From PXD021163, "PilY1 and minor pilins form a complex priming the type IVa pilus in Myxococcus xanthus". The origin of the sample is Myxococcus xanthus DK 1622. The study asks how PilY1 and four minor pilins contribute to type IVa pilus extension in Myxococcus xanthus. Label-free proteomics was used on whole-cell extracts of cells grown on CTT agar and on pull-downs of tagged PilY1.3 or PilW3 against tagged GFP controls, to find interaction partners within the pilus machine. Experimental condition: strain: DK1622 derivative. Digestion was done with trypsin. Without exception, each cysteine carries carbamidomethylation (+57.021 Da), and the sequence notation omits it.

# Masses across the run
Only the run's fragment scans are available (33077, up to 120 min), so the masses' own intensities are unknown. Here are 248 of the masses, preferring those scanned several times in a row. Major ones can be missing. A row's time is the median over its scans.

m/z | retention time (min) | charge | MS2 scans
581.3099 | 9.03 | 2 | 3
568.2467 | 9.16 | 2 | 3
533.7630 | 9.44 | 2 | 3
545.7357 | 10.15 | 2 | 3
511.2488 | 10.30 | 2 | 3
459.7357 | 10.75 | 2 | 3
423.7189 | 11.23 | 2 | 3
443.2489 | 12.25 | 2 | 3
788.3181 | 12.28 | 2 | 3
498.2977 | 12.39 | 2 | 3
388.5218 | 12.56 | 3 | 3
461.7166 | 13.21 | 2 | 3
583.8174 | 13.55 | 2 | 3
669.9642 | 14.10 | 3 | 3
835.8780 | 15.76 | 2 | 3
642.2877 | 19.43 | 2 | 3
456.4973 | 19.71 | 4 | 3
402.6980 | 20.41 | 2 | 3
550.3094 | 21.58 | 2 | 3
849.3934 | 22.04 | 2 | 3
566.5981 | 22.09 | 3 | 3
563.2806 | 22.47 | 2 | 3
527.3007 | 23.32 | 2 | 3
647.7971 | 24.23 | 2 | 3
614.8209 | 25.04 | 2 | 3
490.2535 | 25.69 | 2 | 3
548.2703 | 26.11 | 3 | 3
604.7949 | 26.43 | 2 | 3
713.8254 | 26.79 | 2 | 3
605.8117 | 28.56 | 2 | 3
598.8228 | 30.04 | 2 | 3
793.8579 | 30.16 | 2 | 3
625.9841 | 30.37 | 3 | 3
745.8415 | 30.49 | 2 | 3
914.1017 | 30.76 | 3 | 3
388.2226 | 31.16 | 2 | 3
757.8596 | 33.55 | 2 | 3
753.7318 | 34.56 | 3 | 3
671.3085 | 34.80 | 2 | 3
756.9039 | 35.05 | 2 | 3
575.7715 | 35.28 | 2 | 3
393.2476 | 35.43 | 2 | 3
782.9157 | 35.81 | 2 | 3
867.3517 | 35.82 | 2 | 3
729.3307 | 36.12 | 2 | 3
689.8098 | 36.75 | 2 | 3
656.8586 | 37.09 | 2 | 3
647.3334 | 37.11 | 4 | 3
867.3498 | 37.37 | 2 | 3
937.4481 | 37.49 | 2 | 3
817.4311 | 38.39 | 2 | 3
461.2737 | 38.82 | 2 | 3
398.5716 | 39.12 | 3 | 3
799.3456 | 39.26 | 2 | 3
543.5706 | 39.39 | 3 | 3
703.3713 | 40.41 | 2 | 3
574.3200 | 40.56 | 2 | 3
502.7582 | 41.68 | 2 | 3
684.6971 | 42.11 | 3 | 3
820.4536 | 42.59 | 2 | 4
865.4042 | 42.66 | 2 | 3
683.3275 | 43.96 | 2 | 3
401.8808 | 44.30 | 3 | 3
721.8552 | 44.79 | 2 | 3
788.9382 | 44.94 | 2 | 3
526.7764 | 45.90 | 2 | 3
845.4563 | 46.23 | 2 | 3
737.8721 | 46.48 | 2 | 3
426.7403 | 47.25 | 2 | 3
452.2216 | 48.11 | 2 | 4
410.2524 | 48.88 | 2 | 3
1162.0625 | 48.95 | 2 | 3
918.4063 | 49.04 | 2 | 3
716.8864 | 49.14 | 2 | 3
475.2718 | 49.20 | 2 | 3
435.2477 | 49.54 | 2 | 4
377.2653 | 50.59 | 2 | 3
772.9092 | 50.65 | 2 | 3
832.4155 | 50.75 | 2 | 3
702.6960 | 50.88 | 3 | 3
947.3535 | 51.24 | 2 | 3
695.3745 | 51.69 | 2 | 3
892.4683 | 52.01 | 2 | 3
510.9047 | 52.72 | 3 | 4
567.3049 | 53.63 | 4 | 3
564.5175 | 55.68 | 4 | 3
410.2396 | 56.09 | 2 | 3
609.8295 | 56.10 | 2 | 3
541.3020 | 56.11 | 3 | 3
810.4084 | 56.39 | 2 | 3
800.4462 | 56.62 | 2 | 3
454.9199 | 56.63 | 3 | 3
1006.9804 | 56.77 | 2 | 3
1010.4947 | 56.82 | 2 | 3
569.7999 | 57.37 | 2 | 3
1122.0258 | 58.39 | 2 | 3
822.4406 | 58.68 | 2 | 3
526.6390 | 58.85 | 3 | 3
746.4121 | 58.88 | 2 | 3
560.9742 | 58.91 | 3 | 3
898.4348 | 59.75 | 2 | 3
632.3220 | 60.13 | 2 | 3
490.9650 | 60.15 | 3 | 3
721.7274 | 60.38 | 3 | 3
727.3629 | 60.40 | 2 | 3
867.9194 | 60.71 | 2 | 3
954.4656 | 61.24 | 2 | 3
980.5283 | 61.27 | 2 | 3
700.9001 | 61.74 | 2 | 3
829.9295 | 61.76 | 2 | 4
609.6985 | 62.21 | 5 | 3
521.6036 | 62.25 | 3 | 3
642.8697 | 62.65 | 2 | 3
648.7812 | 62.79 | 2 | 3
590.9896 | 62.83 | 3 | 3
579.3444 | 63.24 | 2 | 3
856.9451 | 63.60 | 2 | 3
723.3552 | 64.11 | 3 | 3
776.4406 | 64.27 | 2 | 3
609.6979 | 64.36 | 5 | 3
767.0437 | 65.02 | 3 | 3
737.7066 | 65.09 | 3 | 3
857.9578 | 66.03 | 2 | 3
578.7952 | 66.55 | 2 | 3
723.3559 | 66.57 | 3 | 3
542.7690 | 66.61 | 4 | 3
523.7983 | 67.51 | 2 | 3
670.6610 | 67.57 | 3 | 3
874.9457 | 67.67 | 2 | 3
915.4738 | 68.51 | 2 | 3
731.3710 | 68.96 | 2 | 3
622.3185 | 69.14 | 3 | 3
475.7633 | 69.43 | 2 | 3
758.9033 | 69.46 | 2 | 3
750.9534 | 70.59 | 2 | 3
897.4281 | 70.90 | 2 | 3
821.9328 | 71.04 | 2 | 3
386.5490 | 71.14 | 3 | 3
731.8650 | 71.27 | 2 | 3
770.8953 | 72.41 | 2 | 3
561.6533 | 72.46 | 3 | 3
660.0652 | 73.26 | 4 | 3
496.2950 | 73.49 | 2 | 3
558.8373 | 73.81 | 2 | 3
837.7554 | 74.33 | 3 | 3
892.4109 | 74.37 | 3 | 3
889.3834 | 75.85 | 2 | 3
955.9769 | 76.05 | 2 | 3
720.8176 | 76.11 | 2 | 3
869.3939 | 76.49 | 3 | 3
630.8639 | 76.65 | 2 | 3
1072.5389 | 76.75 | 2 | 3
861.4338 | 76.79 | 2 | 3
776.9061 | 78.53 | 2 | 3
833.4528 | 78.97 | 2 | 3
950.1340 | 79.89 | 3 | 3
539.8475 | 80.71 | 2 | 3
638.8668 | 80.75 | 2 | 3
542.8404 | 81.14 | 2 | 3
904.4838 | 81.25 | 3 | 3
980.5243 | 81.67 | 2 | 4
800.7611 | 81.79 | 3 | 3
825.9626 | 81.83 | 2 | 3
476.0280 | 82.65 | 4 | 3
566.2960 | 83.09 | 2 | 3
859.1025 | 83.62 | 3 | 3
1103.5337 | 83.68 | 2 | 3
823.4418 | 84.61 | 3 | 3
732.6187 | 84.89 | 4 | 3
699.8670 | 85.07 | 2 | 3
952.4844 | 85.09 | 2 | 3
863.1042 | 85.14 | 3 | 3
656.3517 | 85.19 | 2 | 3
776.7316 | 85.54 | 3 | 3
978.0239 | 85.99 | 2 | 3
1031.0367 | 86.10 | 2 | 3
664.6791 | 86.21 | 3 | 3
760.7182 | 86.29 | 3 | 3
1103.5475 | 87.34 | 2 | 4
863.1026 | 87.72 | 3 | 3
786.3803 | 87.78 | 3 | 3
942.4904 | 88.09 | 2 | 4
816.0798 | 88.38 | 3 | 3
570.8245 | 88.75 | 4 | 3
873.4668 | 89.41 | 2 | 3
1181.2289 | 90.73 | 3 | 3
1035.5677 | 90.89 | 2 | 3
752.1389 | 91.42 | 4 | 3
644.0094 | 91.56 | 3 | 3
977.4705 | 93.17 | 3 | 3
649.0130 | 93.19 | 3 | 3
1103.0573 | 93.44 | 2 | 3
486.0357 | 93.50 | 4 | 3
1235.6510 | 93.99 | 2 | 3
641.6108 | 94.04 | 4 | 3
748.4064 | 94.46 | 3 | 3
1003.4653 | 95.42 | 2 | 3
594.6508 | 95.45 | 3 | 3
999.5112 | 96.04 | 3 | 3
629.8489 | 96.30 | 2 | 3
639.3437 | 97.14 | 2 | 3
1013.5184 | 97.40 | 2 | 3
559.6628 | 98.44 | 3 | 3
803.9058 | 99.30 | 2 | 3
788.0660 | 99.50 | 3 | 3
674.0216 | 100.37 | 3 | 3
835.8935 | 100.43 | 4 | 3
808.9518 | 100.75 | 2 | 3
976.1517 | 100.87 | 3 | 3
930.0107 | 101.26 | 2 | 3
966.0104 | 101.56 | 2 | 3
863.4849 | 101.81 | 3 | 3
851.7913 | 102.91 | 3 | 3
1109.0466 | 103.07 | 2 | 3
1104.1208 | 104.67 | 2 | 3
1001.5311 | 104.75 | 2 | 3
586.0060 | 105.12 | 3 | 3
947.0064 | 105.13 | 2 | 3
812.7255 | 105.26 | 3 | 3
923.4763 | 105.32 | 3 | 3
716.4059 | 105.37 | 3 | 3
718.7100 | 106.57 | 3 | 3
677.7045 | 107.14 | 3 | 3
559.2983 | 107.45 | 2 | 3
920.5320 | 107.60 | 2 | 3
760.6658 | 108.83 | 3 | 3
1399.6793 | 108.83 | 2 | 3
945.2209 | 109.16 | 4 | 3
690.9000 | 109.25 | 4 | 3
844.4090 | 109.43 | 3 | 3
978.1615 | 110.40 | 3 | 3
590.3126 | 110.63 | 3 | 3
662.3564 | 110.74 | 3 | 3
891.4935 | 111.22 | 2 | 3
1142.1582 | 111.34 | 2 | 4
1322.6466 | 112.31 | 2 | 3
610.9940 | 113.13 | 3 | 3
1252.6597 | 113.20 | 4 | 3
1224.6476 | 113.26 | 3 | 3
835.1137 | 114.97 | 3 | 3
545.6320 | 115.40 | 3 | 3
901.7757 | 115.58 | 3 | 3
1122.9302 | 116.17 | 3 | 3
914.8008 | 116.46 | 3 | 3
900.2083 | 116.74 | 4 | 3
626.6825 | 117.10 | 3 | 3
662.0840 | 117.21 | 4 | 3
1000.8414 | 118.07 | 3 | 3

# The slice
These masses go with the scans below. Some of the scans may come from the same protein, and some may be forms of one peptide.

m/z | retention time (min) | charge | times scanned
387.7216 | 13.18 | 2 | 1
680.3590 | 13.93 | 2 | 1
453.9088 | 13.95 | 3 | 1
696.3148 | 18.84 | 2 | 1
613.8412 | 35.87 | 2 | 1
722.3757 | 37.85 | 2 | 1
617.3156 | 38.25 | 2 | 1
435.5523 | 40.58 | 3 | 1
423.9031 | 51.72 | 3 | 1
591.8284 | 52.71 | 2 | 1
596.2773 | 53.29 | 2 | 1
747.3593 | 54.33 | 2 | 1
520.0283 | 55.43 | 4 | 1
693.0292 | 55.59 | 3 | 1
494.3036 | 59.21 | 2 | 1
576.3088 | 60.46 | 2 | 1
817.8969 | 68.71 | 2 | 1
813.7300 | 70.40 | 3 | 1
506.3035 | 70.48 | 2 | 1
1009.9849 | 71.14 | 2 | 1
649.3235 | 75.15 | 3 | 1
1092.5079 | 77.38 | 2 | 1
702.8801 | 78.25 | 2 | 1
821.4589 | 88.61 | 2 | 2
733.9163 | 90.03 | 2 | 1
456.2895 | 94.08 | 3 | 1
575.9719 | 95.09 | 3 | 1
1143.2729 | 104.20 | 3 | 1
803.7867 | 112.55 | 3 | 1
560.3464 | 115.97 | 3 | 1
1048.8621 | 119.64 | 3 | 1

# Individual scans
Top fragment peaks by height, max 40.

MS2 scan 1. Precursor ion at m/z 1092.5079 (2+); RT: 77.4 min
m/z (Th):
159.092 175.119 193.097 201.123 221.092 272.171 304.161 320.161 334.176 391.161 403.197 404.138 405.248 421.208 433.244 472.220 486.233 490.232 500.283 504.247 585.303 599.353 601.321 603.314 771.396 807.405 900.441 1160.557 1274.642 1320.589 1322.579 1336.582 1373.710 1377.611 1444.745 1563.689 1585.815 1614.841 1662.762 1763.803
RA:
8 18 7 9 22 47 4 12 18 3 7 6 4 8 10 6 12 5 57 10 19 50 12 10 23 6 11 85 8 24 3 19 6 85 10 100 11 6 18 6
Ranked matches: {"GYLSTVWGCPYEGDVPVER": "99%"}
Peaks accounted for:
| m/z | ion |
|---|---|
| 159.092 | imm(W) |
| 175.119 | y1 |
| 193.097 | a2 |
| 201.123 | internal LS |
| 221.092 | b2 |
| 304.161 | y2 |
| 334.176 | b3 |
| 403.197 | b4-H2O |
| 404.138 | internal WGC |
| 421.208 | b4 |
| 500.283 | y4 |
| 504.247 | b5-H2O |
| 599.353 | y5 |
| 603.314 | b6-H2O |
| 771.396 | y7 |
| 807.405 | b7 |
| 900.441 | y8 |
| 1160.557 | y10 |
| 1320.589 | y11 |
| 1377.611 | y12 |
| 1563.689 | y13 |
| 1662.762 | y14 |
| 1763.803 | y15 |

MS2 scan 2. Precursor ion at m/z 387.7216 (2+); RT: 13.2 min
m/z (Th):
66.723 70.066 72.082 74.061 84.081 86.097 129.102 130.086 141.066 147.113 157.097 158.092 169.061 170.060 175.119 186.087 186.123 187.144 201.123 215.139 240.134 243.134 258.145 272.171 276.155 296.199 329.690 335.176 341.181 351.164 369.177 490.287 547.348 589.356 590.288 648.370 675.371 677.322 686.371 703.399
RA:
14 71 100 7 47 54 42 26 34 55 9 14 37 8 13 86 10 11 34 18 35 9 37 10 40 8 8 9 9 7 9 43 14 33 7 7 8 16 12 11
Ranked matches: {"ANVTIEK": "99%"}
Peaks accounted for:
| m/z | ion |
|---|---|
| 72.082 | imm(V) |
| 74.061 | imm(T) |
| 84.081 | imm(K-NH3) |
| 86.097 | imm(L/I) |
| 129.102 | y1-H2O |
| 130.086 | y1-NH3 |
| 147.113 | y1 |
| 158.092 | a2 |
| 169.061 | b2-NH3 |
| 186.087 | b2 |
| 187.144 | internal TI-CO |
| 201.123 | internal VT |
| 215.139 | internal TI |
| 243.134 | internal IE |
| 258.145 | y2-H2O |
| 276.155 | y2 |
| 369.177 | b4-NH3 |
| 490.287 | y4 |
| 589.356 | y5 |
| 686.371 | y6-NH3 |
| 703.399 | y6 |

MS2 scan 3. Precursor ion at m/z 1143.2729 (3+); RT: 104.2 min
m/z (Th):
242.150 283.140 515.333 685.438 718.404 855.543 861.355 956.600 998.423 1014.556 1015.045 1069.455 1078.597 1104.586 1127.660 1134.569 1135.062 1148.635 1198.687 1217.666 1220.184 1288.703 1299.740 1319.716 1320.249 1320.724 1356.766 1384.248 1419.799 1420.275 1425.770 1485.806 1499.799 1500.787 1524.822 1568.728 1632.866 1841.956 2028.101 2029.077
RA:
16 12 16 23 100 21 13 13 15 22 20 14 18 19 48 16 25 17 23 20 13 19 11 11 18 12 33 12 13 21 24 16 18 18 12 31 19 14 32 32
Ranked matches: {"GMIQCAEAQGLLKPGGAIFEGTAGNTGIGLGLLGR": "90%"}
Peaks accounted for:
| m/z | ion |
|---|---|
| 242.150 | internal IQ |
| 283.140 | internal PGGA |
| 515.333 | y5 |
| 685.438 | y7 |
| 855.543 | y9 |
| 861.355 | b8 |
| 956.600 | y10 |
| 1014.556 | y22++ |
| 1078.597 | y23++ |
| 1127.660 | y12 |
| 1198.687 | y13 |
| 1220.184 | y26++ |
| 1299.740 | y14 |
| 1319.716 | y28++ |
| 1356.766 | y15 |
| 1384.248 | y29++ |
| 1419.799 | y30++ |
| 1485.806 | y16 |
| 1499.799 | y31++ |
| 1632.866 | y17 |
| 2028.101 | y22 |

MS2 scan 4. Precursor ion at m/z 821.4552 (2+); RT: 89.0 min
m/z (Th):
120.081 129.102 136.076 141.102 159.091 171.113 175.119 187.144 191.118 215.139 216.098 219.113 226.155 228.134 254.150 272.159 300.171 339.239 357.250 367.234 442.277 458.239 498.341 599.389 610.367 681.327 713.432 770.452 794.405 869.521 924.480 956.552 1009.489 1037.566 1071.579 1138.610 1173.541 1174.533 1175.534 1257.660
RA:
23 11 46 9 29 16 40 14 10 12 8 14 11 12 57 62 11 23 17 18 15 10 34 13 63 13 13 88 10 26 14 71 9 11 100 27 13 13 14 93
Ranked matches: {"IGTLWDSVGNTPLLR": "99%"}
Peaks accounted for:
| m/z | ion |
|---|---|
| 159.091 | imm(W) |
| 171.113 | b2 |
| 175.119 | y1 |
| 187.144 | internal TL-CO |
| 215.139 | internal TL |
| 216.098 | internal NT |
| 254.150 | b3-H2O |
| 272.159 | b3 |
| 300.171 | internal LW |
| 367.234 | b4-H2O |
| 458.239 | internal GTLW |
| 498.341 | y4 |
| 599.389 | y5 |
| 713.432 | y6 |
| 770.452 | y7 |
| 869.521 | y8 |
| 956.552 | y9 |
| 1071.579 | y10 |
| 1257.660 | y11 |

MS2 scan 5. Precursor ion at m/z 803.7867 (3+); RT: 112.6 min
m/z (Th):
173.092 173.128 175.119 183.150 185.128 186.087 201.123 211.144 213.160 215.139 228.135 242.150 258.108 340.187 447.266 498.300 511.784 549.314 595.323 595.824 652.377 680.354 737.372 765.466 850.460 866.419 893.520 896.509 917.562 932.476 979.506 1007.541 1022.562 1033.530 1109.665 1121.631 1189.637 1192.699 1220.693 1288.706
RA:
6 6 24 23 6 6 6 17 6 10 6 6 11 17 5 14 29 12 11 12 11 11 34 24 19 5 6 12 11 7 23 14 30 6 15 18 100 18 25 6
Ranked matches: {"LRDLPGIQEVVPLELGMGAVFR": "90%"}
Peaks accounted for:
| m/z | ion |
|---|---|
| 175.119 | y1 |
| 183.150 | internal LP-CO |
| 211.144 | internal LP |
| 228.135 | internal GAV |
| 242.150 | internal IQ |
| 258.108 | internal QE |
| 340.187 | internal PLE |
| 447.266 | b8++ |
| 498.300 | b4 |
| 511.784 | b9++ |
| 549.314 | y5 |
| 595.323 | y11++ |
| 595.824 | y11++ isotope |
| 652.377 | b6 |
| 680.354 | y6 |
| 737.372 | y7 |
| 765.466 | b7 |
| 850.460 | y8 |
| 893.520 | b8 |
| 979.506 | y9 |
| 1022.562 | b9 |
| 1121.631 | b10 |
| 1189.637 | y11 |
| 1192.699 | a11 |
| 1220.693 | b11 |
| 1288.706 | y12 |

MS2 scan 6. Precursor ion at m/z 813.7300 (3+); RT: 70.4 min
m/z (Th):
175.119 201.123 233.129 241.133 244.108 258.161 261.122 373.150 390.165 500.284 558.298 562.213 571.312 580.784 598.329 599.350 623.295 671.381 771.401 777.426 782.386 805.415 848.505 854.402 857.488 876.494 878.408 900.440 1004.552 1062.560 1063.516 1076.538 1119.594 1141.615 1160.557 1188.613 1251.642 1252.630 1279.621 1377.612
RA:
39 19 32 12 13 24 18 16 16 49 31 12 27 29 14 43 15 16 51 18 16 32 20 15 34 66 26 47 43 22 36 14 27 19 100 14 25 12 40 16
Compared with scan 1, this peptide measures about 255.17 Da heavier. The peaks in common include that scan's y1, y4, y5, y7, y8, y10 and y12.
Ranked matches: {"VRGYLSTVWGCPYEGDVPVER": "99%"}
Peaks accounted for:
| m/z | ion |
|---|---|
| 175.119 | y1 |
| 201.123 | internal LS |
| 233.129 | internal PY-CO |
| 244.108 | internal WG |
| 261.122 | internal PY |
| 390.165 | internal PYE |
| 500.284 | y4 |
| 562.213 | internal PYEGD |
| 580.784 | y10++ |
| 599.350 | y5 |
| 771.401 | y7 |
| 777.426 | b7 |
| 848.505 | a8 |
| 854.402 | b15-H2O++ |
| 876.494 | b8 |
| 900.440 | y8 |
| 1063.516 | y9 |
| 1119.594 | b10 |
| 1160.557 | y10 |
| 1279.621 | b11 |
| 1377.612 | y12 |

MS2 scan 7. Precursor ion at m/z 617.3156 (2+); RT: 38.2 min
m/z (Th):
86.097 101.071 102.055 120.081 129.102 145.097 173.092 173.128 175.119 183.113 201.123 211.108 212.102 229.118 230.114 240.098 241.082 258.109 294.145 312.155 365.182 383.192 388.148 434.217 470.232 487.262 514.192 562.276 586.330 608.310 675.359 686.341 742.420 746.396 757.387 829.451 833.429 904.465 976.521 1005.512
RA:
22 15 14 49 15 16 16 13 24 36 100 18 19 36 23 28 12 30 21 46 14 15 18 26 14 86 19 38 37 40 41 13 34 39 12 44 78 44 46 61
Ranked matches: {"EVTASALQAGMR": "99%"}
Peaks accounted for:
| m/z | ion |
|---|---|
| 86.097 | imm(L/I) |
| 101.071 | imm(Q) |
| 102.055 | a1 |
| 145.097 | internal TA-CO |
| 173.092 | internal TA |
| 175.119 | y1 |
| 201.123 | a2 |
| 211.108 | b2-H2O |
| 212.102 | internal ASA-H2O |
| 229.118 | b2 |
| 230.114 | internal ASA |
| 312.155 | b3-H2O |
| 383.192 | b4-H2O |
| 434.217 | y4 |
| 562.276 | y5 |
| 608.310 | prec-H2O++ |
| 675.359 | y6 |
| 746.396 | y7 |
| 833.429 | y8 |
| 904.465 | y9 |
| 1005.512 | y10 |

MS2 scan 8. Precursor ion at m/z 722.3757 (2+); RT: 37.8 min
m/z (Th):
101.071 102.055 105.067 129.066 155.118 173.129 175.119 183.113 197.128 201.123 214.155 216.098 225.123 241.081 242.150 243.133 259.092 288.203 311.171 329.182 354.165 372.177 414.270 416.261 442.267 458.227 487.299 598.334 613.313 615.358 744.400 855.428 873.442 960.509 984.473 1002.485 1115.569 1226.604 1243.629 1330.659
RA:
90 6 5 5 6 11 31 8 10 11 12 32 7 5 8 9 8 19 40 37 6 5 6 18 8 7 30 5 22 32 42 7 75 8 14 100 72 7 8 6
Ranked matches: {"LSQLEEEQAQLR": "99%"}
Peaks accounted for:
| m/z | ion |
|---|---|
| 101.071 | imm(Q) |
| 102.055 | imm(E) |
| 173.129 | a2 |
| 175.119 | y1 |
| 183.113 | b2-H2O |
| 201.123 | b2 |
| 214.155 | internal QL-CO |
| 216.098 | internal SQ |
| 225.123 | internal LE-H2O |
| 241.081 | internal EE-H2O |
| 242.150 | internal QL |
| 243.133 | internal LE |
| 259.092 | internal EE |
| 288.203 | y2 |
| 311.171 | b3-H2O |
| 329.182 | b3 |
| 354.165 | internal LEE-H2O |
| 372.177 | internal LEE |
| 414.270 | a4 |
| 416.261 | y3 |
| 442.267 | b4 |
| 458.227 | internal SQLE |
| 487.299 | y4 |
| 598.334 | y5-NH3 |
| 613.313 | y10-H2O++ |
| 615.358 | y5 |
| 744.400 | y6 |
| 855.428 | y7-H2O |
| 873.442 | y7 |
| 984.473 | y8-H2O |
| 1002.485 | y8 |
| 1115.569 | y9 |
| 1226.604 | y10-NH3 |
| 1243.629 | y10 |
| 1330.659 | y11 |

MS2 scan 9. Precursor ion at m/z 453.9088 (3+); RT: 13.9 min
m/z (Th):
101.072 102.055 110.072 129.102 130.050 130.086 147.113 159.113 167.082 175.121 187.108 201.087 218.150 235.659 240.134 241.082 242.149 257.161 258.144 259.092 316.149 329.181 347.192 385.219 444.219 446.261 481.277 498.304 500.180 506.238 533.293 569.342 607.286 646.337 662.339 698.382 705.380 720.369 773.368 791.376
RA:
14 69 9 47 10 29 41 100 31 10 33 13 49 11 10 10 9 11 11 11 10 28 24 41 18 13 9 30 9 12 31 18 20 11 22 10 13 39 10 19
Ranked matches: {"KQQLAEESVEAK": "99%"}
Peaks accounted for:
| m/z | ion |
|---|---|
| 101.072 | imm(Q) |
| 102.055 | imm(E) |
| 129.102 | y1-H2O |
| 130.086 | y1-NH3 |
| 147.113 | y1 |
| 159.113 | internal SV-CO |
| 187.108 | internal SV |
| 201.087 | internal AE |
| 218.150 | y2 |
| 240.134 | b2-NH3 |
| 241.082 | internal EE-H2O |
| 242.149 | internal QL |
| 257.161 | b2 |
| 258.144 | y5-H2O++ |
| 259.092 | internal EE |
| 316.149 | internal ESV |
| 329.181 | y3-H2O |
| 347.192 | y3 |
| 385.219 | b3 |
| 446.261 | y4 |
| 481.277 | b4-NH3 |
| 498.304 | b4 |
| 533.293 | y5 |
| 569.342 | b5 |
| 662.339 | y6 |
| 698.382 | b6 |
| 773.368 | y7-H2O |
| 791.376 | y7 |

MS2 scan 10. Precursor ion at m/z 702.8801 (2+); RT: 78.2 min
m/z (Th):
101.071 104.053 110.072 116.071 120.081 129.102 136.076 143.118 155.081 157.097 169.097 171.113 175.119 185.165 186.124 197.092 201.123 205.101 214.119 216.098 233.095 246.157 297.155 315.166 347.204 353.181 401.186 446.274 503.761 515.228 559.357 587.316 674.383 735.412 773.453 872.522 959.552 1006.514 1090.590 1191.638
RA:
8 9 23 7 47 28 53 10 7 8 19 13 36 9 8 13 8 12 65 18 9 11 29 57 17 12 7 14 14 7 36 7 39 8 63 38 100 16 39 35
Ranked matches: {"VNTMSVVDLVTAR": "99%"}
Peaks accounted for:
| m/z | ion |
|---|---|
| 104.053 | imm(M) |
| 175.119 | y1 |
| 186.124 | a2 |
| 197.092 | b2-NH3 |
| 201.123 | internal VT |
| 205.101 | internal TM-CO |
| 214.119 | b2 |
| 216.098 | internal NT |
| 233.095 | internal TM |
| 246.157 | y2 |
| 297.155 | b3-H2O |
| 315.166 | b3 |
| 347.204 | y3 |
| 446.274 | y4 |
| 515.228 | b5-H2O |
| 559.357 | y5 |
| 587.316 | y11-H2O++ |
| 674.383 | y6 |
| 773.453 | y7 |
| 872.522 | y8 |
| 959.552 | y9 |
| 1090.590 | y10 |
| 1191.638 | y11 |

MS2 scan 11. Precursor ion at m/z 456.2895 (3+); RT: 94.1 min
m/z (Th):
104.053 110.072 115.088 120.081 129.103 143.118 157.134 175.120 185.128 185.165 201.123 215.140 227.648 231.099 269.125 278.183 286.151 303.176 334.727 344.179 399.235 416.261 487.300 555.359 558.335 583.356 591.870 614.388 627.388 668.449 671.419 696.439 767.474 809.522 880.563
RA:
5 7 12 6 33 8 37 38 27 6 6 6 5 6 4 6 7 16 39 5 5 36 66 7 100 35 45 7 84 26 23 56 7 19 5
Ranked matches: {"IALREILAALQR": "99%"}
Peaks accounted for:
| m/z | ion |
|---|---|
| 157.134 | a2 |
| 175.120 | y1 |
| 185.128 | b2 |
| 286.151 | y2-NH3 |
| 303.176 | y2 |
| 399.235 | y3-NH3 |
| 416.261 | y3 |
| 487.300 | y4 |
| 555.359 | a5 |
| 558.335 | y5 |
| 583.356 | b5 |
| 591.870 | y10++ |
| 627.388 | y11++ |
| 668.449 | a6 |
| 671.419 | y6 |
| 696.439 | b6 |
| 767.474 | y7-NH3 |
| 809.522 | b7 |
| 880.563 | b8 |

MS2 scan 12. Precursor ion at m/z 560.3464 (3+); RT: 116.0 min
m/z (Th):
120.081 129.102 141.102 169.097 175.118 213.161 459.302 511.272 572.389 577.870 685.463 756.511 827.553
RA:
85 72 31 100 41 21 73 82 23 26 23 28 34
Ranked matches: {"GSPAIVVDLAALLGVKR": "90%"}
Peaks accounted for:
| m/z | ion |
|---|---|
| 175.118 | y1 |
| 459.302 | y4 |
| 572.389 | y5 |
| 577.870 | y11++ |
| 685.463 | y6 |
| 756.511 | y7 |
| 827.553 | y8 |

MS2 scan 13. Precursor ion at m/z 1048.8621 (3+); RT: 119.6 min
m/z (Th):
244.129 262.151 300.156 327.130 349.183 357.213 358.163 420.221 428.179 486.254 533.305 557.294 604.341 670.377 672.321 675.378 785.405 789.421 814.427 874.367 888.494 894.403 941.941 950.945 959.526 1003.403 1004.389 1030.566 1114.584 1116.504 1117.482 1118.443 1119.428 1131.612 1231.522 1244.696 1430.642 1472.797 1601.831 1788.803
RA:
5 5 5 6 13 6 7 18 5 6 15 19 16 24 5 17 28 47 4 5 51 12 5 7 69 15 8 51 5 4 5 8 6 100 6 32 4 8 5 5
Ranked matches: {"IDKEAIDPNDTSMLEDLITAAVNAALASSR": "99%"}
Peaks accounted for:
| m/z | ion |
|---|---|
| 244.129 | internal DK |
| 262.151 | y2 |
| 300.156 | internal AID |
| 327.130 | internal DPN |
| 349.183 | y3 |
| 357.213 | b3 |
| 358.163 | internal LED |
| 420.221 | y4 |
| 428.179 | internal PNDT |
| 486.254 | b4 |
| 533.305 | y5 |
| 557.294 | b5 |
| 604.341 | y6 |
| 670.377 | b6 |
| 675.378 | y7 |
| 785.405 | b7 |
| 789.421 | y8 |
| 888.494 | y9 |
| 894.403 | b16++ |
| 941.941 | b17-H2O++ |
| 950.945 | b17++ |
| 959.526 | y10 |
| 1030.566 | y11 |
| 1114.584 | y12-NH3 |
| 1131.612 | y12 |
| 1244.696 | y13 |
| 1430.642 | b13 |
| 1472.797 | y15 |

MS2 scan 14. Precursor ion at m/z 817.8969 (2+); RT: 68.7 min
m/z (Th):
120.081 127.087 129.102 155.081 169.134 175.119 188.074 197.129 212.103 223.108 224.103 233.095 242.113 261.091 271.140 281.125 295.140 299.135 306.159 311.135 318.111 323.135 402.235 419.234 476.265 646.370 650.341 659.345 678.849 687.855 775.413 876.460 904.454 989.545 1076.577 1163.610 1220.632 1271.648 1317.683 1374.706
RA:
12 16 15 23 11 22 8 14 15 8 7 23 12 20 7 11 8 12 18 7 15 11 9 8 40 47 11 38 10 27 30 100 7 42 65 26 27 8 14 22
Ranked matches: {"MEGPGSSITEGIGIMR": "99%"}
Peaks accounted for:
| m/z | ion |
|---|---|
| 127.087 | internal GP-CO |
| 155.081 | internal GP |
| 175.119 | y1 |
| 212.103 | internal GPG |
| 224.103 | internal PGS-H2O |
| 233.095 | a2 |
| 242.113 | internal PGS |
| 261.091 | b2 |
| 299.135 | internal GPGS |
| 306.159 | y2 |
| 318.111 | b3 |
| 476.265 | y4 |
| 646.370 | y6 |
| 650.341 | y13-H2O++ |
| 659.345 | y13++ |
| 678.849 | y14-H2O++ |
| 687.855 | y14++ |
| 775.413 | y7 |
| 876.460 | y8 |
| 989.545 | y9 |
| 1076.577 | y10 |
| 1163.610 | y11 |
| 1220.632 | y12 |
| 1317.683 | y13 |
| 1374.706 | y14 |

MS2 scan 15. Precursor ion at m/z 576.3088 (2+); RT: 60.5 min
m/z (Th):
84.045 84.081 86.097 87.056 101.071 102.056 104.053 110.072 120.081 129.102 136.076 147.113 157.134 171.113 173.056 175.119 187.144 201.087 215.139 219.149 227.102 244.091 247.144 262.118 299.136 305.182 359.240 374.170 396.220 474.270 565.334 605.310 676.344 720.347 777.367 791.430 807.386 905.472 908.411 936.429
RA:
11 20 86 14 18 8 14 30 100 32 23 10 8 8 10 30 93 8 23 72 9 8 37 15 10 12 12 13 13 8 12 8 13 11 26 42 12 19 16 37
Ranked matches: {"VFNPEFLASK": "99%"}
Peaks accounted for:
| m/z | ion |
|---|---|
| 84.045 | imm(E-H2O) |
| 84.081 | imm(K-NH3) |
| 86.097 | imm(L/I) |
| 87.056 | imm(N) |
| 102.056 | imm(E) |
| 120.081 | imm(F) |
| 129.102 | y1-H2O |
| 147.113 | y1 |
| 219.149 | a2 |
| 227.102 | internal PE |
| 247.144 | b2 |
| 262.118 | internal FN |
| 305.182 | y3 |
| 374.170 | internal PEF |
| 396.220 | y7++ |
| 565.334 | y5 |
| 791.430 | y7 |
| 905.472 | y8 |
Apparently also in the isolation window: TIEMAMDALR (2+, m/z 575.78): y1 175.119, b2 215.139, y3 359.240, y4 474.270, y5 605.310, y6 676.344, y7 807.386, y8 936.429

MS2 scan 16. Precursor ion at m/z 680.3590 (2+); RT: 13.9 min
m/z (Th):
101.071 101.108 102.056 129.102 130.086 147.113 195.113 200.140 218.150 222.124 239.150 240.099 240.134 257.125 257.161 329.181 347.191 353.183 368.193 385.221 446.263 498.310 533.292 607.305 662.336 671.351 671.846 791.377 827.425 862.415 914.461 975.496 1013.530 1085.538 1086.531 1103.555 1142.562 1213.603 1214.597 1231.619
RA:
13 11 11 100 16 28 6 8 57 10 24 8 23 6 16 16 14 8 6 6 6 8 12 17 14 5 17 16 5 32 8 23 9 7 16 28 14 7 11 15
The same neutral mass as scan 9, at another charge and at about the same time. The peaks in common include scan 9's b4, y1, y2, y3, y4, y5, y6 and y7.
Ranked matches: {"KQQLAEESVEAK": "99%"}
Peaks accounted for:
| m/z | ion |
|---|---|
| 101.071 | imm(Q) |
| 101.108 | a1 |
| 102.056 | imm(E) |
| 129.102 | y1-H2O |
| 130.086 | y1-NH3 |
| 147.113 | y1 |
| 200.140 | y2-H2O |
| 218.150 | y2 |
| 239.150 | b2-H2O |
| 240.134 | b2-NH3 |
| 257.125 | internal QQ |
| 257.161 | b2 |
| 329.181 | y3-H2O |
| 347.191 | y3 |
| 368.193 | b3-NH3 |
| 385.221 | b3 |
| 446.263 | y4 |
| 498.310 | b4 |
| 533.292 | y5 |
| 607.305 | b11++ |
| 662.336 | y6 |
| 671.351 | prec-H2O++ |
| 671.846 | prec-NH3++ |
| 791.377 | y7 |
| 827.425 | b7 |
| 862.415 | y8 |
| 914.461 | b8 |
| 975.496 | y9 |
| 1013.530 | b9 |
| 1085.538 | y10-H2O |
| 1086.531 | y10-NH3 |
| 1103.555 | y10 |
| 1142.562 | b10 |
| 1213.603 | b11 |
| 1214.597 | y11-NH3 |
| 1231.619 | y11 |

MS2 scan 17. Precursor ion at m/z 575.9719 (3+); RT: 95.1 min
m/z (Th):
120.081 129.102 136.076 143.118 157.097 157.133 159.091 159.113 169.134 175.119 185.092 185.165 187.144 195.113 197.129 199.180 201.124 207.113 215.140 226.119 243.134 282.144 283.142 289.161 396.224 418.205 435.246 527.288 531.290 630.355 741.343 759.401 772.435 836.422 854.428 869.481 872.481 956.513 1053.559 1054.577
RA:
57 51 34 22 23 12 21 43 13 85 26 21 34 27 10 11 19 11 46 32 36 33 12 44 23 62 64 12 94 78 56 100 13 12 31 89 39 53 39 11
Ranked matches: {"LTEDPQGLLEVLENR": "99%"}
Peaks accounted for:
| m/z | ion |
|---|---|
| 175.119 | y1 |
| 187.144 | a2 |
| 197.129 | b2-H2O |
| 215.140 | b2 |
| 226.119 | internal PQ |
| 243.134 | internal LE |
| 283.142 | internal PQG |
| 289.161 | y2 |
| 396.224 | internal PQGL |
| 418.205 | y3 |
| 531.290 | y4 |
| 630.355 | y5 |
| 741.343 | b7 |
| 759.401 | y6 |
| 836.422 | b8-H2O |
| 854.428 | b8 |
| 872.481 | y7 |

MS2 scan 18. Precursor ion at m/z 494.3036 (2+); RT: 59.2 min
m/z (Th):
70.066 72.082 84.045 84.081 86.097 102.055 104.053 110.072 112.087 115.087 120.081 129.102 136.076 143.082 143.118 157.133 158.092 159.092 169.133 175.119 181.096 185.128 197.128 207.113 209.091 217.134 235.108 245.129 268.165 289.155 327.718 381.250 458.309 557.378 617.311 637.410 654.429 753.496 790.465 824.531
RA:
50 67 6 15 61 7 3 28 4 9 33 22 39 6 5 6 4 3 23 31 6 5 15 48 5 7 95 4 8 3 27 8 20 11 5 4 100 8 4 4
Ranked matches: {"YAVPVALVR": "99%"}
Peaks accounted for:
| m/z | ion |
|---|---|
| 70.066 | imm(P) |
| 72.082 | imm(V) |
| 86.097 | imm(L/I) |
| 112.087 | imm(R-NH3) |
| 136.076 | imm(Y) |
| 157.133 | internal AL-CO |
| 158.092 | y1-NH3 |
| 169.133 | internal VP-CO |
| 175.119 | y1 |
| 185.128 | internal AL |
| 197.128 | internal VP |
| 207.113 | a2 |
| 235.108 | b2 |
| 268.165 | internal AVP |
| 327.718 | y6++ |
| 381.250 | internal PVAL |
| 458.309 | y4 |
| 557.378 | y5 |
| 654.429 | y6 |
| 753.496 | y7 |
| 824.531 | y8 |

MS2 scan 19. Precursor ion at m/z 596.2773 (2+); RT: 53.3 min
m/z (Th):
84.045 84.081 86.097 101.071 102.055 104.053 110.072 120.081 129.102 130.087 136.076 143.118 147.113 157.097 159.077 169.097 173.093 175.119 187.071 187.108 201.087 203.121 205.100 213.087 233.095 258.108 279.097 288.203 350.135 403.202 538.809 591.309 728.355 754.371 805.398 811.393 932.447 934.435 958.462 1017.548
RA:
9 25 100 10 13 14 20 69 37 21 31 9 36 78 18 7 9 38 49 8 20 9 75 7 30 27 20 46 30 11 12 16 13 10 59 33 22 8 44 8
Ranked matches: {"DAAEPAFWER": "90%"}
Peaks accounted for:
| m/z | ion |
|---|---|
| 84.045 | imm(E-H2O) |
| 102.055 | imm(E) |
| 120.081 | imm(F) |
| 159.077 | a2 |
| 175.119 | y1 |
| 187.071 | b2 |
| 258.108 | b3 |
| 403.202 | y6++ |
| 805.398 | y6 |
| 934.435 | y7 |

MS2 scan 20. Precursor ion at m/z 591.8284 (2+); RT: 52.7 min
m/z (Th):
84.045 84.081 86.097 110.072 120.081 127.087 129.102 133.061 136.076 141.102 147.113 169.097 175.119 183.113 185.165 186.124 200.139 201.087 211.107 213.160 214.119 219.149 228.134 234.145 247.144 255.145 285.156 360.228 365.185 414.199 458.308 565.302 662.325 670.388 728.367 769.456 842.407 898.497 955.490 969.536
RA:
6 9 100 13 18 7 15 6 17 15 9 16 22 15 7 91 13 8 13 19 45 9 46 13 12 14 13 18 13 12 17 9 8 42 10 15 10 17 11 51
Ranked matches: {"NVAEVPDLVAR": "99%"}
Peaks accounted for:
| m/z | ion |
|---|---|
| 84.045 | imm(E-H2O) |
| 86.097 | imm(L/I) |
| 175.119 | y1 |
| 185.165 | internal LV-CO |
| 186.124 | a2 |
| 201.087 | internal AE |
| 213.160 | internal LV |
| 214.119 | b2 |
| 285.156 | b3 |
| 414.199 | b4 |
| 458.308 | y4 |
| 670.388 | y6 |
| 769.456 | y7 |
| 898.497 | y8 |
| 969.536 | y9 |

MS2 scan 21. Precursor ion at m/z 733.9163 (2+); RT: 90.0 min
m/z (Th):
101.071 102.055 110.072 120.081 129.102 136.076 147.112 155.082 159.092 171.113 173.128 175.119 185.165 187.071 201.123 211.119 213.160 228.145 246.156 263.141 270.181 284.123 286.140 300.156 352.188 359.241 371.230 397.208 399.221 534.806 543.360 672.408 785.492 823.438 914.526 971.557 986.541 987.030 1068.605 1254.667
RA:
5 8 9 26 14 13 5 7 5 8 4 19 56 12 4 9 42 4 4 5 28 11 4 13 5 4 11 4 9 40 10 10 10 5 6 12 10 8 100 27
Ranked matches: {"VLGEPGELEALLAR": "99%"}
Peaks accounted for:
| m/z | ion |
|---|---|
| 102.055 | imm(E) |
| 155.082 | internal PG |
| 171.113 | internal LG |
| 175.119 | y1 |
| 185.165 | a2 |
| 187.071 | internal GE |
| 213.160 | b2 |
| 228.145 | y2-H2O |
| 246.156 | y2 |
| 270.181 | b3 |
| 284.123 | internal GEP |
| 300.156 | internal LGE |
| 359.241 | y3 |
| 371.230 | a4 |
| 397.208 | internal LGEP |
| 399.221 | b4 |
| 534.806 | y10++ |
| 543.360 | y5 |
| 672.408 | y6 |
| 785.492 | y7 |
| 914.526 | y8 |
| 971.557 | y9 |
| 1068.605 | y10 |
| 1254.667 | y12 |

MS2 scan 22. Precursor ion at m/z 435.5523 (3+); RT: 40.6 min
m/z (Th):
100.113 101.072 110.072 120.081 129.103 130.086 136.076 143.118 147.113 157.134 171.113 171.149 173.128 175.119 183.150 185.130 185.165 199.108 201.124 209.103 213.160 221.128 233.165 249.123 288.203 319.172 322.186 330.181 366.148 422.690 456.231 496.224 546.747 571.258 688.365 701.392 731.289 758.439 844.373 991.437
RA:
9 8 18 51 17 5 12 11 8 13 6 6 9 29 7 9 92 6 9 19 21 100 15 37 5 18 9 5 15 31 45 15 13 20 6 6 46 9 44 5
Ranked matches: {"IVTFLCDHGSR": "99%"}
Peaks accounted for:
| m/z | ion |
|---|---|
| 110.072 | imm(H) |
| 120.081 | imm(F) |
| 173.128 | internal VT-CO |
| 175.119 | y1 |
| 185.165 | a2 |
| 201.124 | internal VT |
| 213.160 | b2 |
| 221.128 | internal TF-CO |
| 249.123 | internal TF |
| 319.172 | y3 |
| 366.148 | y6++ |
| 422.690 | y7++ |
| 456.231 | y4 |
| 496.224 | y8++ |
| 546.747 | y9++ |
| 571.258 | y5 |
| 731.289 | y6 |
| 844.373 | y7 |
| 991.437 | y8 |

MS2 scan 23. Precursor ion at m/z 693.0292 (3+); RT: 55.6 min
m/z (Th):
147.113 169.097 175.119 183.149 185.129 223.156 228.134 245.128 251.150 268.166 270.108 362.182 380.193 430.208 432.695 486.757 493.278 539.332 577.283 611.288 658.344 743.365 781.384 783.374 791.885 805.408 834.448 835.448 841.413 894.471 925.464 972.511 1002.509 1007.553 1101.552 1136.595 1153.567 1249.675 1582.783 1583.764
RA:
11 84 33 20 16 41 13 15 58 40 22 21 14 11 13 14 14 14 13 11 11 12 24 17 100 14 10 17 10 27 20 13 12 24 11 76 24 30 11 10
Ranked matches: {"KVPAVPFANPNHFFHQAR": "90%"}
Peaks accounted for:
| m/z | ion |
|---|---|
| 175.119 | y1 |
| 268.166 | internal VPA |
| 430.208 | internal PFAN |
| 577.283 | y9++ |
| 658.344 | y5 |
| 743.365 | y12++ |
| 783.374 | y13-NH3++ |
| 791.885 | y13++ |
| 805.408 | y6 |
| 841.413 | y14++ |
| 925.464 | y16++ |
| 1153.567 | y9 |
| 1582.783 | y13 |
Apparently also in the isolation window: HLEIIYEINSR (2+, m/z 693.87): b2 251.150, b3 380.193, b4 493.278, y6 781.384, y7 894.471, y8 1007.553, y9 1136.595, y10 1249.675

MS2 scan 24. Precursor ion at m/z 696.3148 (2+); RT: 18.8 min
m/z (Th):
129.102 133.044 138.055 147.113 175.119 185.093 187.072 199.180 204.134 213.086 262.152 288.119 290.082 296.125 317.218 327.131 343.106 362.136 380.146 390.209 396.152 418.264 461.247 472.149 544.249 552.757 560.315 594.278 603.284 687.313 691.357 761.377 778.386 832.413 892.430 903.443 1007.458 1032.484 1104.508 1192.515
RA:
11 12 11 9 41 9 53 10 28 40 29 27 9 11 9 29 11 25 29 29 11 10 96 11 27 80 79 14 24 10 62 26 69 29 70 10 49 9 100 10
Ranked matches: {"ADTPDNSMVAQSR": "99%"}
Peaks accounted for:
| m/z | ion |
|---|---|
| 175.119 | y1 |
| 185.093 | internal PD-CO |
| 187.072 | b2 |
| 213.086 | internal PD |
| 262.152 | y2 |
| 288.119 | b3 |
| 327.131 | internal PDN |
| 390.209 | y3 |
| 461.247 | y4 |
| 544.249 | y10-NH3++ |
| 552.757 | y10++ |
| 560.315 | y5 |
| 594.278 | y11-H2O++ |
| 603.284 | y11++ |
| 687.313 | prec-H2O++ |
| 691.357 | y6 |
| 778.386 | y7 |
| 892.430 | y8 |
| 1007.458 | y9 |
| 1104.508 | y10 |

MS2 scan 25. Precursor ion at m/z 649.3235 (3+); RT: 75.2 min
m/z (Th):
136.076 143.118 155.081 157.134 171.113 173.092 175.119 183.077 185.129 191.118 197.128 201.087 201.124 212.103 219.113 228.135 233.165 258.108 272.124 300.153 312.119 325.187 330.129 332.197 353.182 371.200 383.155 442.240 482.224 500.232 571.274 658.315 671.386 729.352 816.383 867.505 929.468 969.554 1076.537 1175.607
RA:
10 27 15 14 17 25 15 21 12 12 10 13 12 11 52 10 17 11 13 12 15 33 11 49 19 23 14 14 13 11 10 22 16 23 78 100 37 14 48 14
Ranked matches: {"EAGLEEAAVFISASEAHSK": "99%"}
Peaks accounted for:
| m/z | ion |
|---|---|
| 143.118 | internal GL-CO |
| 171.113 | internal GL |
| 173.092 | a2 |
| 183.077 | b2-H2O |
| 201.087 | b2 |
| 201.124 | internal IS |
| 258.108 | b3 |
| 272.124 | internal EAA |
| 300.153 | internal GLE |
| 312.119 | internal EEA-H2O |
| 330.129 | internal EEA |
| 353.182 | b4-H2O |
| 371.200 | y3 |
| 442.240 | y4 |
| 482.224 | b5-H2O |
| 500.232 | b5 |
| 658.315 | y6 |
| 729.352 | y7 |
| 816.383 | y8 |
| 929.468 | y9 |
| 1076.537 | y10 |
| 1175.607 | y11 |

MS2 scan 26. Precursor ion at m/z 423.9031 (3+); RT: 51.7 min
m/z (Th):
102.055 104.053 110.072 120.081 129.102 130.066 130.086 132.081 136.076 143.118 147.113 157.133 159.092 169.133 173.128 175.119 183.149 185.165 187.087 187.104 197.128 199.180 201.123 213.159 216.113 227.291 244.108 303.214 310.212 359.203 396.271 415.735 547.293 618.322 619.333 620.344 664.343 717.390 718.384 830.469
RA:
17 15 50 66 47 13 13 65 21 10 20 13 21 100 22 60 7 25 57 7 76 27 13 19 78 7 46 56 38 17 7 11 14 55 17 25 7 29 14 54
Ranked matches: {"GWPVLVAEDKR": "99%"}
Peaks accounted for:
| m/z | ion |
|---|---|
| 102.055 | imm(E) |
| 159.092 | imm(W) |
| 175.119 | y1 |
| 216.113 | a2 |
| 244.108 | b2 |
| 303.214 | y2 |
| 310.212 | internal PVL |
| 359.203 | y6++ |
| 415.735 | y7++ |
| 618.322 | y5 |
| 717.390 | y6 |
| 830.469 | y7 |

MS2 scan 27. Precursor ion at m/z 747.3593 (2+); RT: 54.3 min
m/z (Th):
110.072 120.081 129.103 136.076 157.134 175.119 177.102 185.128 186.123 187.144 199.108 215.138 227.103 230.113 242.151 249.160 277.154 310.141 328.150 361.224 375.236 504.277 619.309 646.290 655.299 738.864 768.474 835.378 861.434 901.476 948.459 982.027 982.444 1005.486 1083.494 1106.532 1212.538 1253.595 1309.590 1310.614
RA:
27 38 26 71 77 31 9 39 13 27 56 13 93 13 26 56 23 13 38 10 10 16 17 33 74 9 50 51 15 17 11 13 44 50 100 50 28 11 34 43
Ranked matches: {"ALPETFSEDELSR": "99%"}
Peaks accounted for:
| m/z | ion |
|---|---|
| 120.081 | imm(F) |
| 157.134 | a2 |
| 175.119 | y1 |
| 185.128 | b2 |
| 199.108 | internal PE-CO |
| 227.103 | internal PE |
| 310.141 | internal PET-H2O |
| 328.150 | internal PET |
| 375.236 | y3 |
| 504.277 | y4 |
| 619.309 | y5 |
| 646.290 | y11-H2O++ |
| 655.299 | y11++ |
| 835.378 | y7 |
| 982.444 | y8 |
| 1083.494 | y9 |
| 1212.538 | y10 |
| 1309.590 | y11 |
Apparently also in the isolation window: ALGFTGSDEEVITR (2+, m/z 747.88): b3 242.151, y7 861.434, y8 948.459, y9 1005.486, y10 1106.532, y11 1253.595, y12 1310.614

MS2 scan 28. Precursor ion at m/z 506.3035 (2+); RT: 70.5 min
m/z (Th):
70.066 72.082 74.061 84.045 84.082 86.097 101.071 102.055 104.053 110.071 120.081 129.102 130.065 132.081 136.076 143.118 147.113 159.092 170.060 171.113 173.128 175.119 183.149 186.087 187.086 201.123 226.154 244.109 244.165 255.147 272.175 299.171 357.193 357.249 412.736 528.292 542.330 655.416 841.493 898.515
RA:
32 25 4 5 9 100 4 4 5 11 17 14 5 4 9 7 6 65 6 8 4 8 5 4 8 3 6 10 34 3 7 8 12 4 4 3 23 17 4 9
Ranked matches: {"LGWLGQLPK": "99%"}
Peaks accounted for:
| m/z | ion |
|---|---|
| 70.066 | imm(P) |
| 84.045 | imm(Q-NH3) |
| 84.082 | imm(K-NH3) |
| 86.097 | imm(L/I) |
| 101.071 | imm(Q) |
| 129.102 | y1-H2O |
| 143.118 | a2 |
| 147.113 | y1 |
| 159.092 | imm(W) |
| 171.113 | b2 |
| 186.087 | internal GQ |
| 226.154 | y2-H2O |
| 244.109 | internal GW |
| 244.165 | y2 |
| 299.171 | internal LGQ |
| 357.193 | b3 |
| 357.249 | y3 |
| 412.736 | y7-NH3++ |
| 542.330 | y5 |
| 655.416 | y6 |
| 841.493 | y7 |
| 898.515 | y8 |

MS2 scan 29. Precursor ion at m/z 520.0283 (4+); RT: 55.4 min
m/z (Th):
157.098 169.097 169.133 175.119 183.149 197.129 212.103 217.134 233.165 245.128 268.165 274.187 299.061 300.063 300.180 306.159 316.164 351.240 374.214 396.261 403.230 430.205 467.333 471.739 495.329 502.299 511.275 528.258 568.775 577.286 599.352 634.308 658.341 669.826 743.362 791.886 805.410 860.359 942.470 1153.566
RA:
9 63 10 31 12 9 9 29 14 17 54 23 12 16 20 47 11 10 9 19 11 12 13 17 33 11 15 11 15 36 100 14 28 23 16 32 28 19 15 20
Same neutral mass as scan 23, in a different charge state and at about the same time. Recurring here: scan 23's y1, y5, y6, y9, y9++, y12++ and y13++.
Ranked matches: {"KVPAVPFANPNHFFHQAR": "99%"}
Peaks accounted for:
| m/z | ion |
|---|---|
| 169.097 | internal PA |
| 169.133 | internal VP-CO |
| 175.119 | y1 |
| 197.129 | internal VP |
| 212.103 | internal NP |
| 217.134 | internal PF-CO |
| 245.128 | internal PF |
| 268.165 | internal VPA |
| 316.164 | internal PFA |
| 374.214 | y3 |
| 396.261 | b4 |
| 467.333 | a5 |
| 471.739 | y7++ |
| 495.329 | b5 |
| 511.275 | y4 |
| 528.258 | y13+++ |
| 568.775 | y9-NH3++ |
| 577.286 | y9++ |
| 634.308 | y10++ |
| 658.341 | y5 |
| 669.826 | y11++ |
| 743.362 | y12++ |
| 791.886 | y13++ |
| 805.410 | y6 |
| 942.470 | y7 |
| 1153.566 | y9 |

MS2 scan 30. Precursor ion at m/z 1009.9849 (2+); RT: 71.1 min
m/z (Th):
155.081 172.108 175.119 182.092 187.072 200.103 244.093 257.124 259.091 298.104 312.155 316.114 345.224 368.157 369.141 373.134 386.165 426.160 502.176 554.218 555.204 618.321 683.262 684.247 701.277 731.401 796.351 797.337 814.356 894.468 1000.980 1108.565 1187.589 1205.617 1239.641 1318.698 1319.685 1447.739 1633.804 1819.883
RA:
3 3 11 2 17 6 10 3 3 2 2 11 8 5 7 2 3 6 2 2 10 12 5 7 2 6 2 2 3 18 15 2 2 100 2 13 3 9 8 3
Ranked matches: {"QAGEGEELPVDYLGTDVAR": "99%"}
Peaks accounted for:
| m/z | ion |
|---|---|
| 172.108 | a2 |
| 175.119 | y1 |
| 182.092 | b2-H2O |
| 187.072 | internal GE |
| 200.103 | b2 |
| 244.093 | internal GEG |
| 257.124 | b3 |
| 259.091 | internal EE |
| 298.104 | internal EGE-H2O |
| 312.155 | internal PVD |
| 316.114 | internal EGE |
| 345.224 | y3 |
| 368.157 | b4-H2O |
| 369.141 | b4-NH3 |
| 373.134 | internal GEGE |
| 386.165 | b4 |
| 426.160 | b5-NH3 |
| 554.218 | b6-H2O |
| 555.204 | b6-NH3 |
| 618.321 | y6 |
| 683.262 | b7-H2O |
| 684.247 | b7-NH3 |
| 701.277 | b7 |
| 731.401 | y7 |
| 796.351 | b8-H2O |
| 797.337 | b8-NH3 |
| 814.356 | b8 |
| 894.468 | y8 |
| 1000.980 | prec-H2O++ |
| 1108.565 | y10 |
| 1205.617 | y11 |
| 1318.698 | y12 |
| 1447.739 | y13 |
| 1633.804 | y15 |
| 1819.883 | y17 |

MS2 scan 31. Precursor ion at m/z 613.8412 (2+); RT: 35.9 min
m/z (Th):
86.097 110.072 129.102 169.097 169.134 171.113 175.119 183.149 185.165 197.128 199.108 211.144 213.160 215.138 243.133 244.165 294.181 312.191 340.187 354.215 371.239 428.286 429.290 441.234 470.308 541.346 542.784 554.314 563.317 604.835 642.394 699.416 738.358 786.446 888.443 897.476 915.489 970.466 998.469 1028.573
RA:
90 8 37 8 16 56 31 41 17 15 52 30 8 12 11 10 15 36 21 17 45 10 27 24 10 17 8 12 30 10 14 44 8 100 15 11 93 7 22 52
Ranked matches: {"TPLESGTAVPVR": "99%"}
Peaks accounted for:
| m/z | ion |
|---|---|
| 86.097 | imm(L/I) |
| 169.134 | internal VP-CO |
| 171.113 | a2 |
| 175.119 | y1 |
| 183.149 | internal PL-CO |
| 197.128 | internal VP |
| 199.108 | b2 |
| 211.144 | internal PL |
| 215.138 | internal LE-CO |
| 243.133 | internal LE |
| 294.181 | b3-H2O |
| 312.191 | b3 |
| 340.187 | internal PLE |
| 354.215 | y3-NH3 |
| 371.239 | y3 |
| 441.234 | b4 |
| 470.308 | y4 |
| 541.346 | y5 |
| 554.314 | y11-H2O++ |
| 563.317 | y11++ |
| 604.835 | prec-H2O++ |
| 642.394 | y6 |
| 699.416 | y7 |
| 786.446 | y8 |
| 897.476 | y9-H2O |
| 915.489 | y9 |
| 1028.573 | y10 |

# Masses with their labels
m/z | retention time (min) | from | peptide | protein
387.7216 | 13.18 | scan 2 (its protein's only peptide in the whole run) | ANVTIEK | Thioredoxin domain-containing protein (A0A7Y4IMZ1) (rests on one peptide)
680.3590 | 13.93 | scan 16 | KQQLAEESVEAK | MXAN_1931
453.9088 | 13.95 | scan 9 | KQQLAEESVEAK | MXAN_1931
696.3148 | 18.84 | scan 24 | ADTPDNSMVAQSR | cheW4A
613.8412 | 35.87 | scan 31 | TPLESGTAVPVR | Permease (Q1DBW7)
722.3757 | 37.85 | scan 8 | LSQLEEEQAQLR | cheW4A
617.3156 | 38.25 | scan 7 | EVTASALQAGMR | Hydroxymethylglutaryl-CoA lyase (Q1D5Y8)
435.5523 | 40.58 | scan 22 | IVTFLCDHGSR | Cysteine synthase (Q1D4S7)
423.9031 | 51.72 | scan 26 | GWPVLVAEDKR | Uncharacterized protein (Q1D952)
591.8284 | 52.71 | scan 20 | NVAEVPDLVAR | Permease (Q1DBW7)
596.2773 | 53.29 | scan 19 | DAAEPAFWER | Permease (Q1DBW7)
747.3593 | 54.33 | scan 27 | ALPETFSEDELSR | Permease (Q1DBW7)
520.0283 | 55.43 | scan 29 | KVPAVPFANPNHFFHQAR | Cysteine synthase (Q1D4S7)
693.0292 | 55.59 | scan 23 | KVPAVPFANPNHFFHQAR | Cysteine synthase (Q1D4S7)
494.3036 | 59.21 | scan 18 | YAVPVALVR | Uncharacterized protein (Q1D952)
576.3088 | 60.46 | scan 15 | VFNPEFLASK | Cysteine synthase (Q1D4S7)
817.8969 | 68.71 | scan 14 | MEGPGSSITEGIGIMR | Cysteine synthase (Q1D4S7)
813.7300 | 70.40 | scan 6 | VRGYLSTVWGCPYEGDVPVER | Hydroxymethylglutaryl-CoA lyase (Q1D5Y8)
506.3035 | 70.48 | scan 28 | LGWLGQLPK | Hydroxymethylglutaryl-CoA lyase (Q1D5Y8)
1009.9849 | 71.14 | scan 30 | QAGEGEELPVDYLGTDVAR | Permease (Q1DBW7)
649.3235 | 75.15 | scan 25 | EAGLEEAAVFISASEAHSK | Hydroxymethylglutaryl-CoA lyase (Q1D5Y8)
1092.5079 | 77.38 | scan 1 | GYLSTVWGCPYEGDVPVER | Hydroxymethylglutaryl-CoA lyase (Q1D5Y8)
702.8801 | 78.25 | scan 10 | VNTMSVVDLVTAR | Permease (Q1DBW7)
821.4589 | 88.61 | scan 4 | IGTLWDSVGNTPLLR | Cysteine synthase (Q1D4S7)
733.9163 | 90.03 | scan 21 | VLGEPGELEALLAR | Permease (Q1DBW7)
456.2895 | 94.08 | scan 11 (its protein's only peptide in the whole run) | IALREILAALQR | Macro domain-containing protein (Q1DBS5) (rests on one peptide)
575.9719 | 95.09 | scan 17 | LTEDPQGLLEVLENR | Permease (Q1DBW7)
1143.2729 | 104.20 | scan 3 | GMIQCAEAQGLLKPGGAIFEGTAGNTGIGLGLLGR | Cysteine synthase (Q1D4S7)
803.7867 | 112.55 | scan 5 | LRDLPGIQEVVPLELGMGAVFR | Permease (Q1DBW7)
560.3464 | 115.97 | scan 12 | GSPAIVVDLAALLGVKR | cheW4A
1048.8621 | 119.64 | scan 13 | IDKEAIDPNDTSMLEDLITAAVNAALASSR | MXAN_1931

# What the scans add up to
- Scans 1, 6, 7, 25 and 28: 5 peptides of Hydroxymethylglutaryl-CoA lyase (MXAN_3753, Q1D5Y8). These scans cover residues 12-20, 107-125 and 141-173 of its 325 residues.
- Scans 3, 4, 14, 15, 22, 23 and 29: 6 peptides of Cysteine synthase (MXAN_4171, Q1D4S7). These scans cover residues 5-19, 51-85, 116-133, 220-235, 296-306 and 311-320 of its 330 residues.
- Scans 5, 10, 17, 19, 20, 21, 27, 30 and 31: 9 peptides of Permease (MXAN_1604, Q1DBW7). These scans cover residues 106-127, 194-218, 222-240, 308-318, 334-347, 386-397, 414-426 and 489-501 of its 695 residues.
- Scans 8, 12 and 24: 3 peptides of CheW4A (cheW4A, Q8KQ65). These scans cover residues 2-14, 22-33 and 93-109 of its 188 residues.
- Scans 9, 13 and 16: 2 peptides of Nucleoid-associated protein MXAN_1931 (MXAN_1931, Q1DAZ8). These scans cover residues 24-35 and 56-85 of its 105 residues.
- Scans 18 and 26: 2 peptides of Uncharacterized protein (MXAN_2602, Q1D952). These scans cover residues 121-129 and 181-191 of its 199 residues.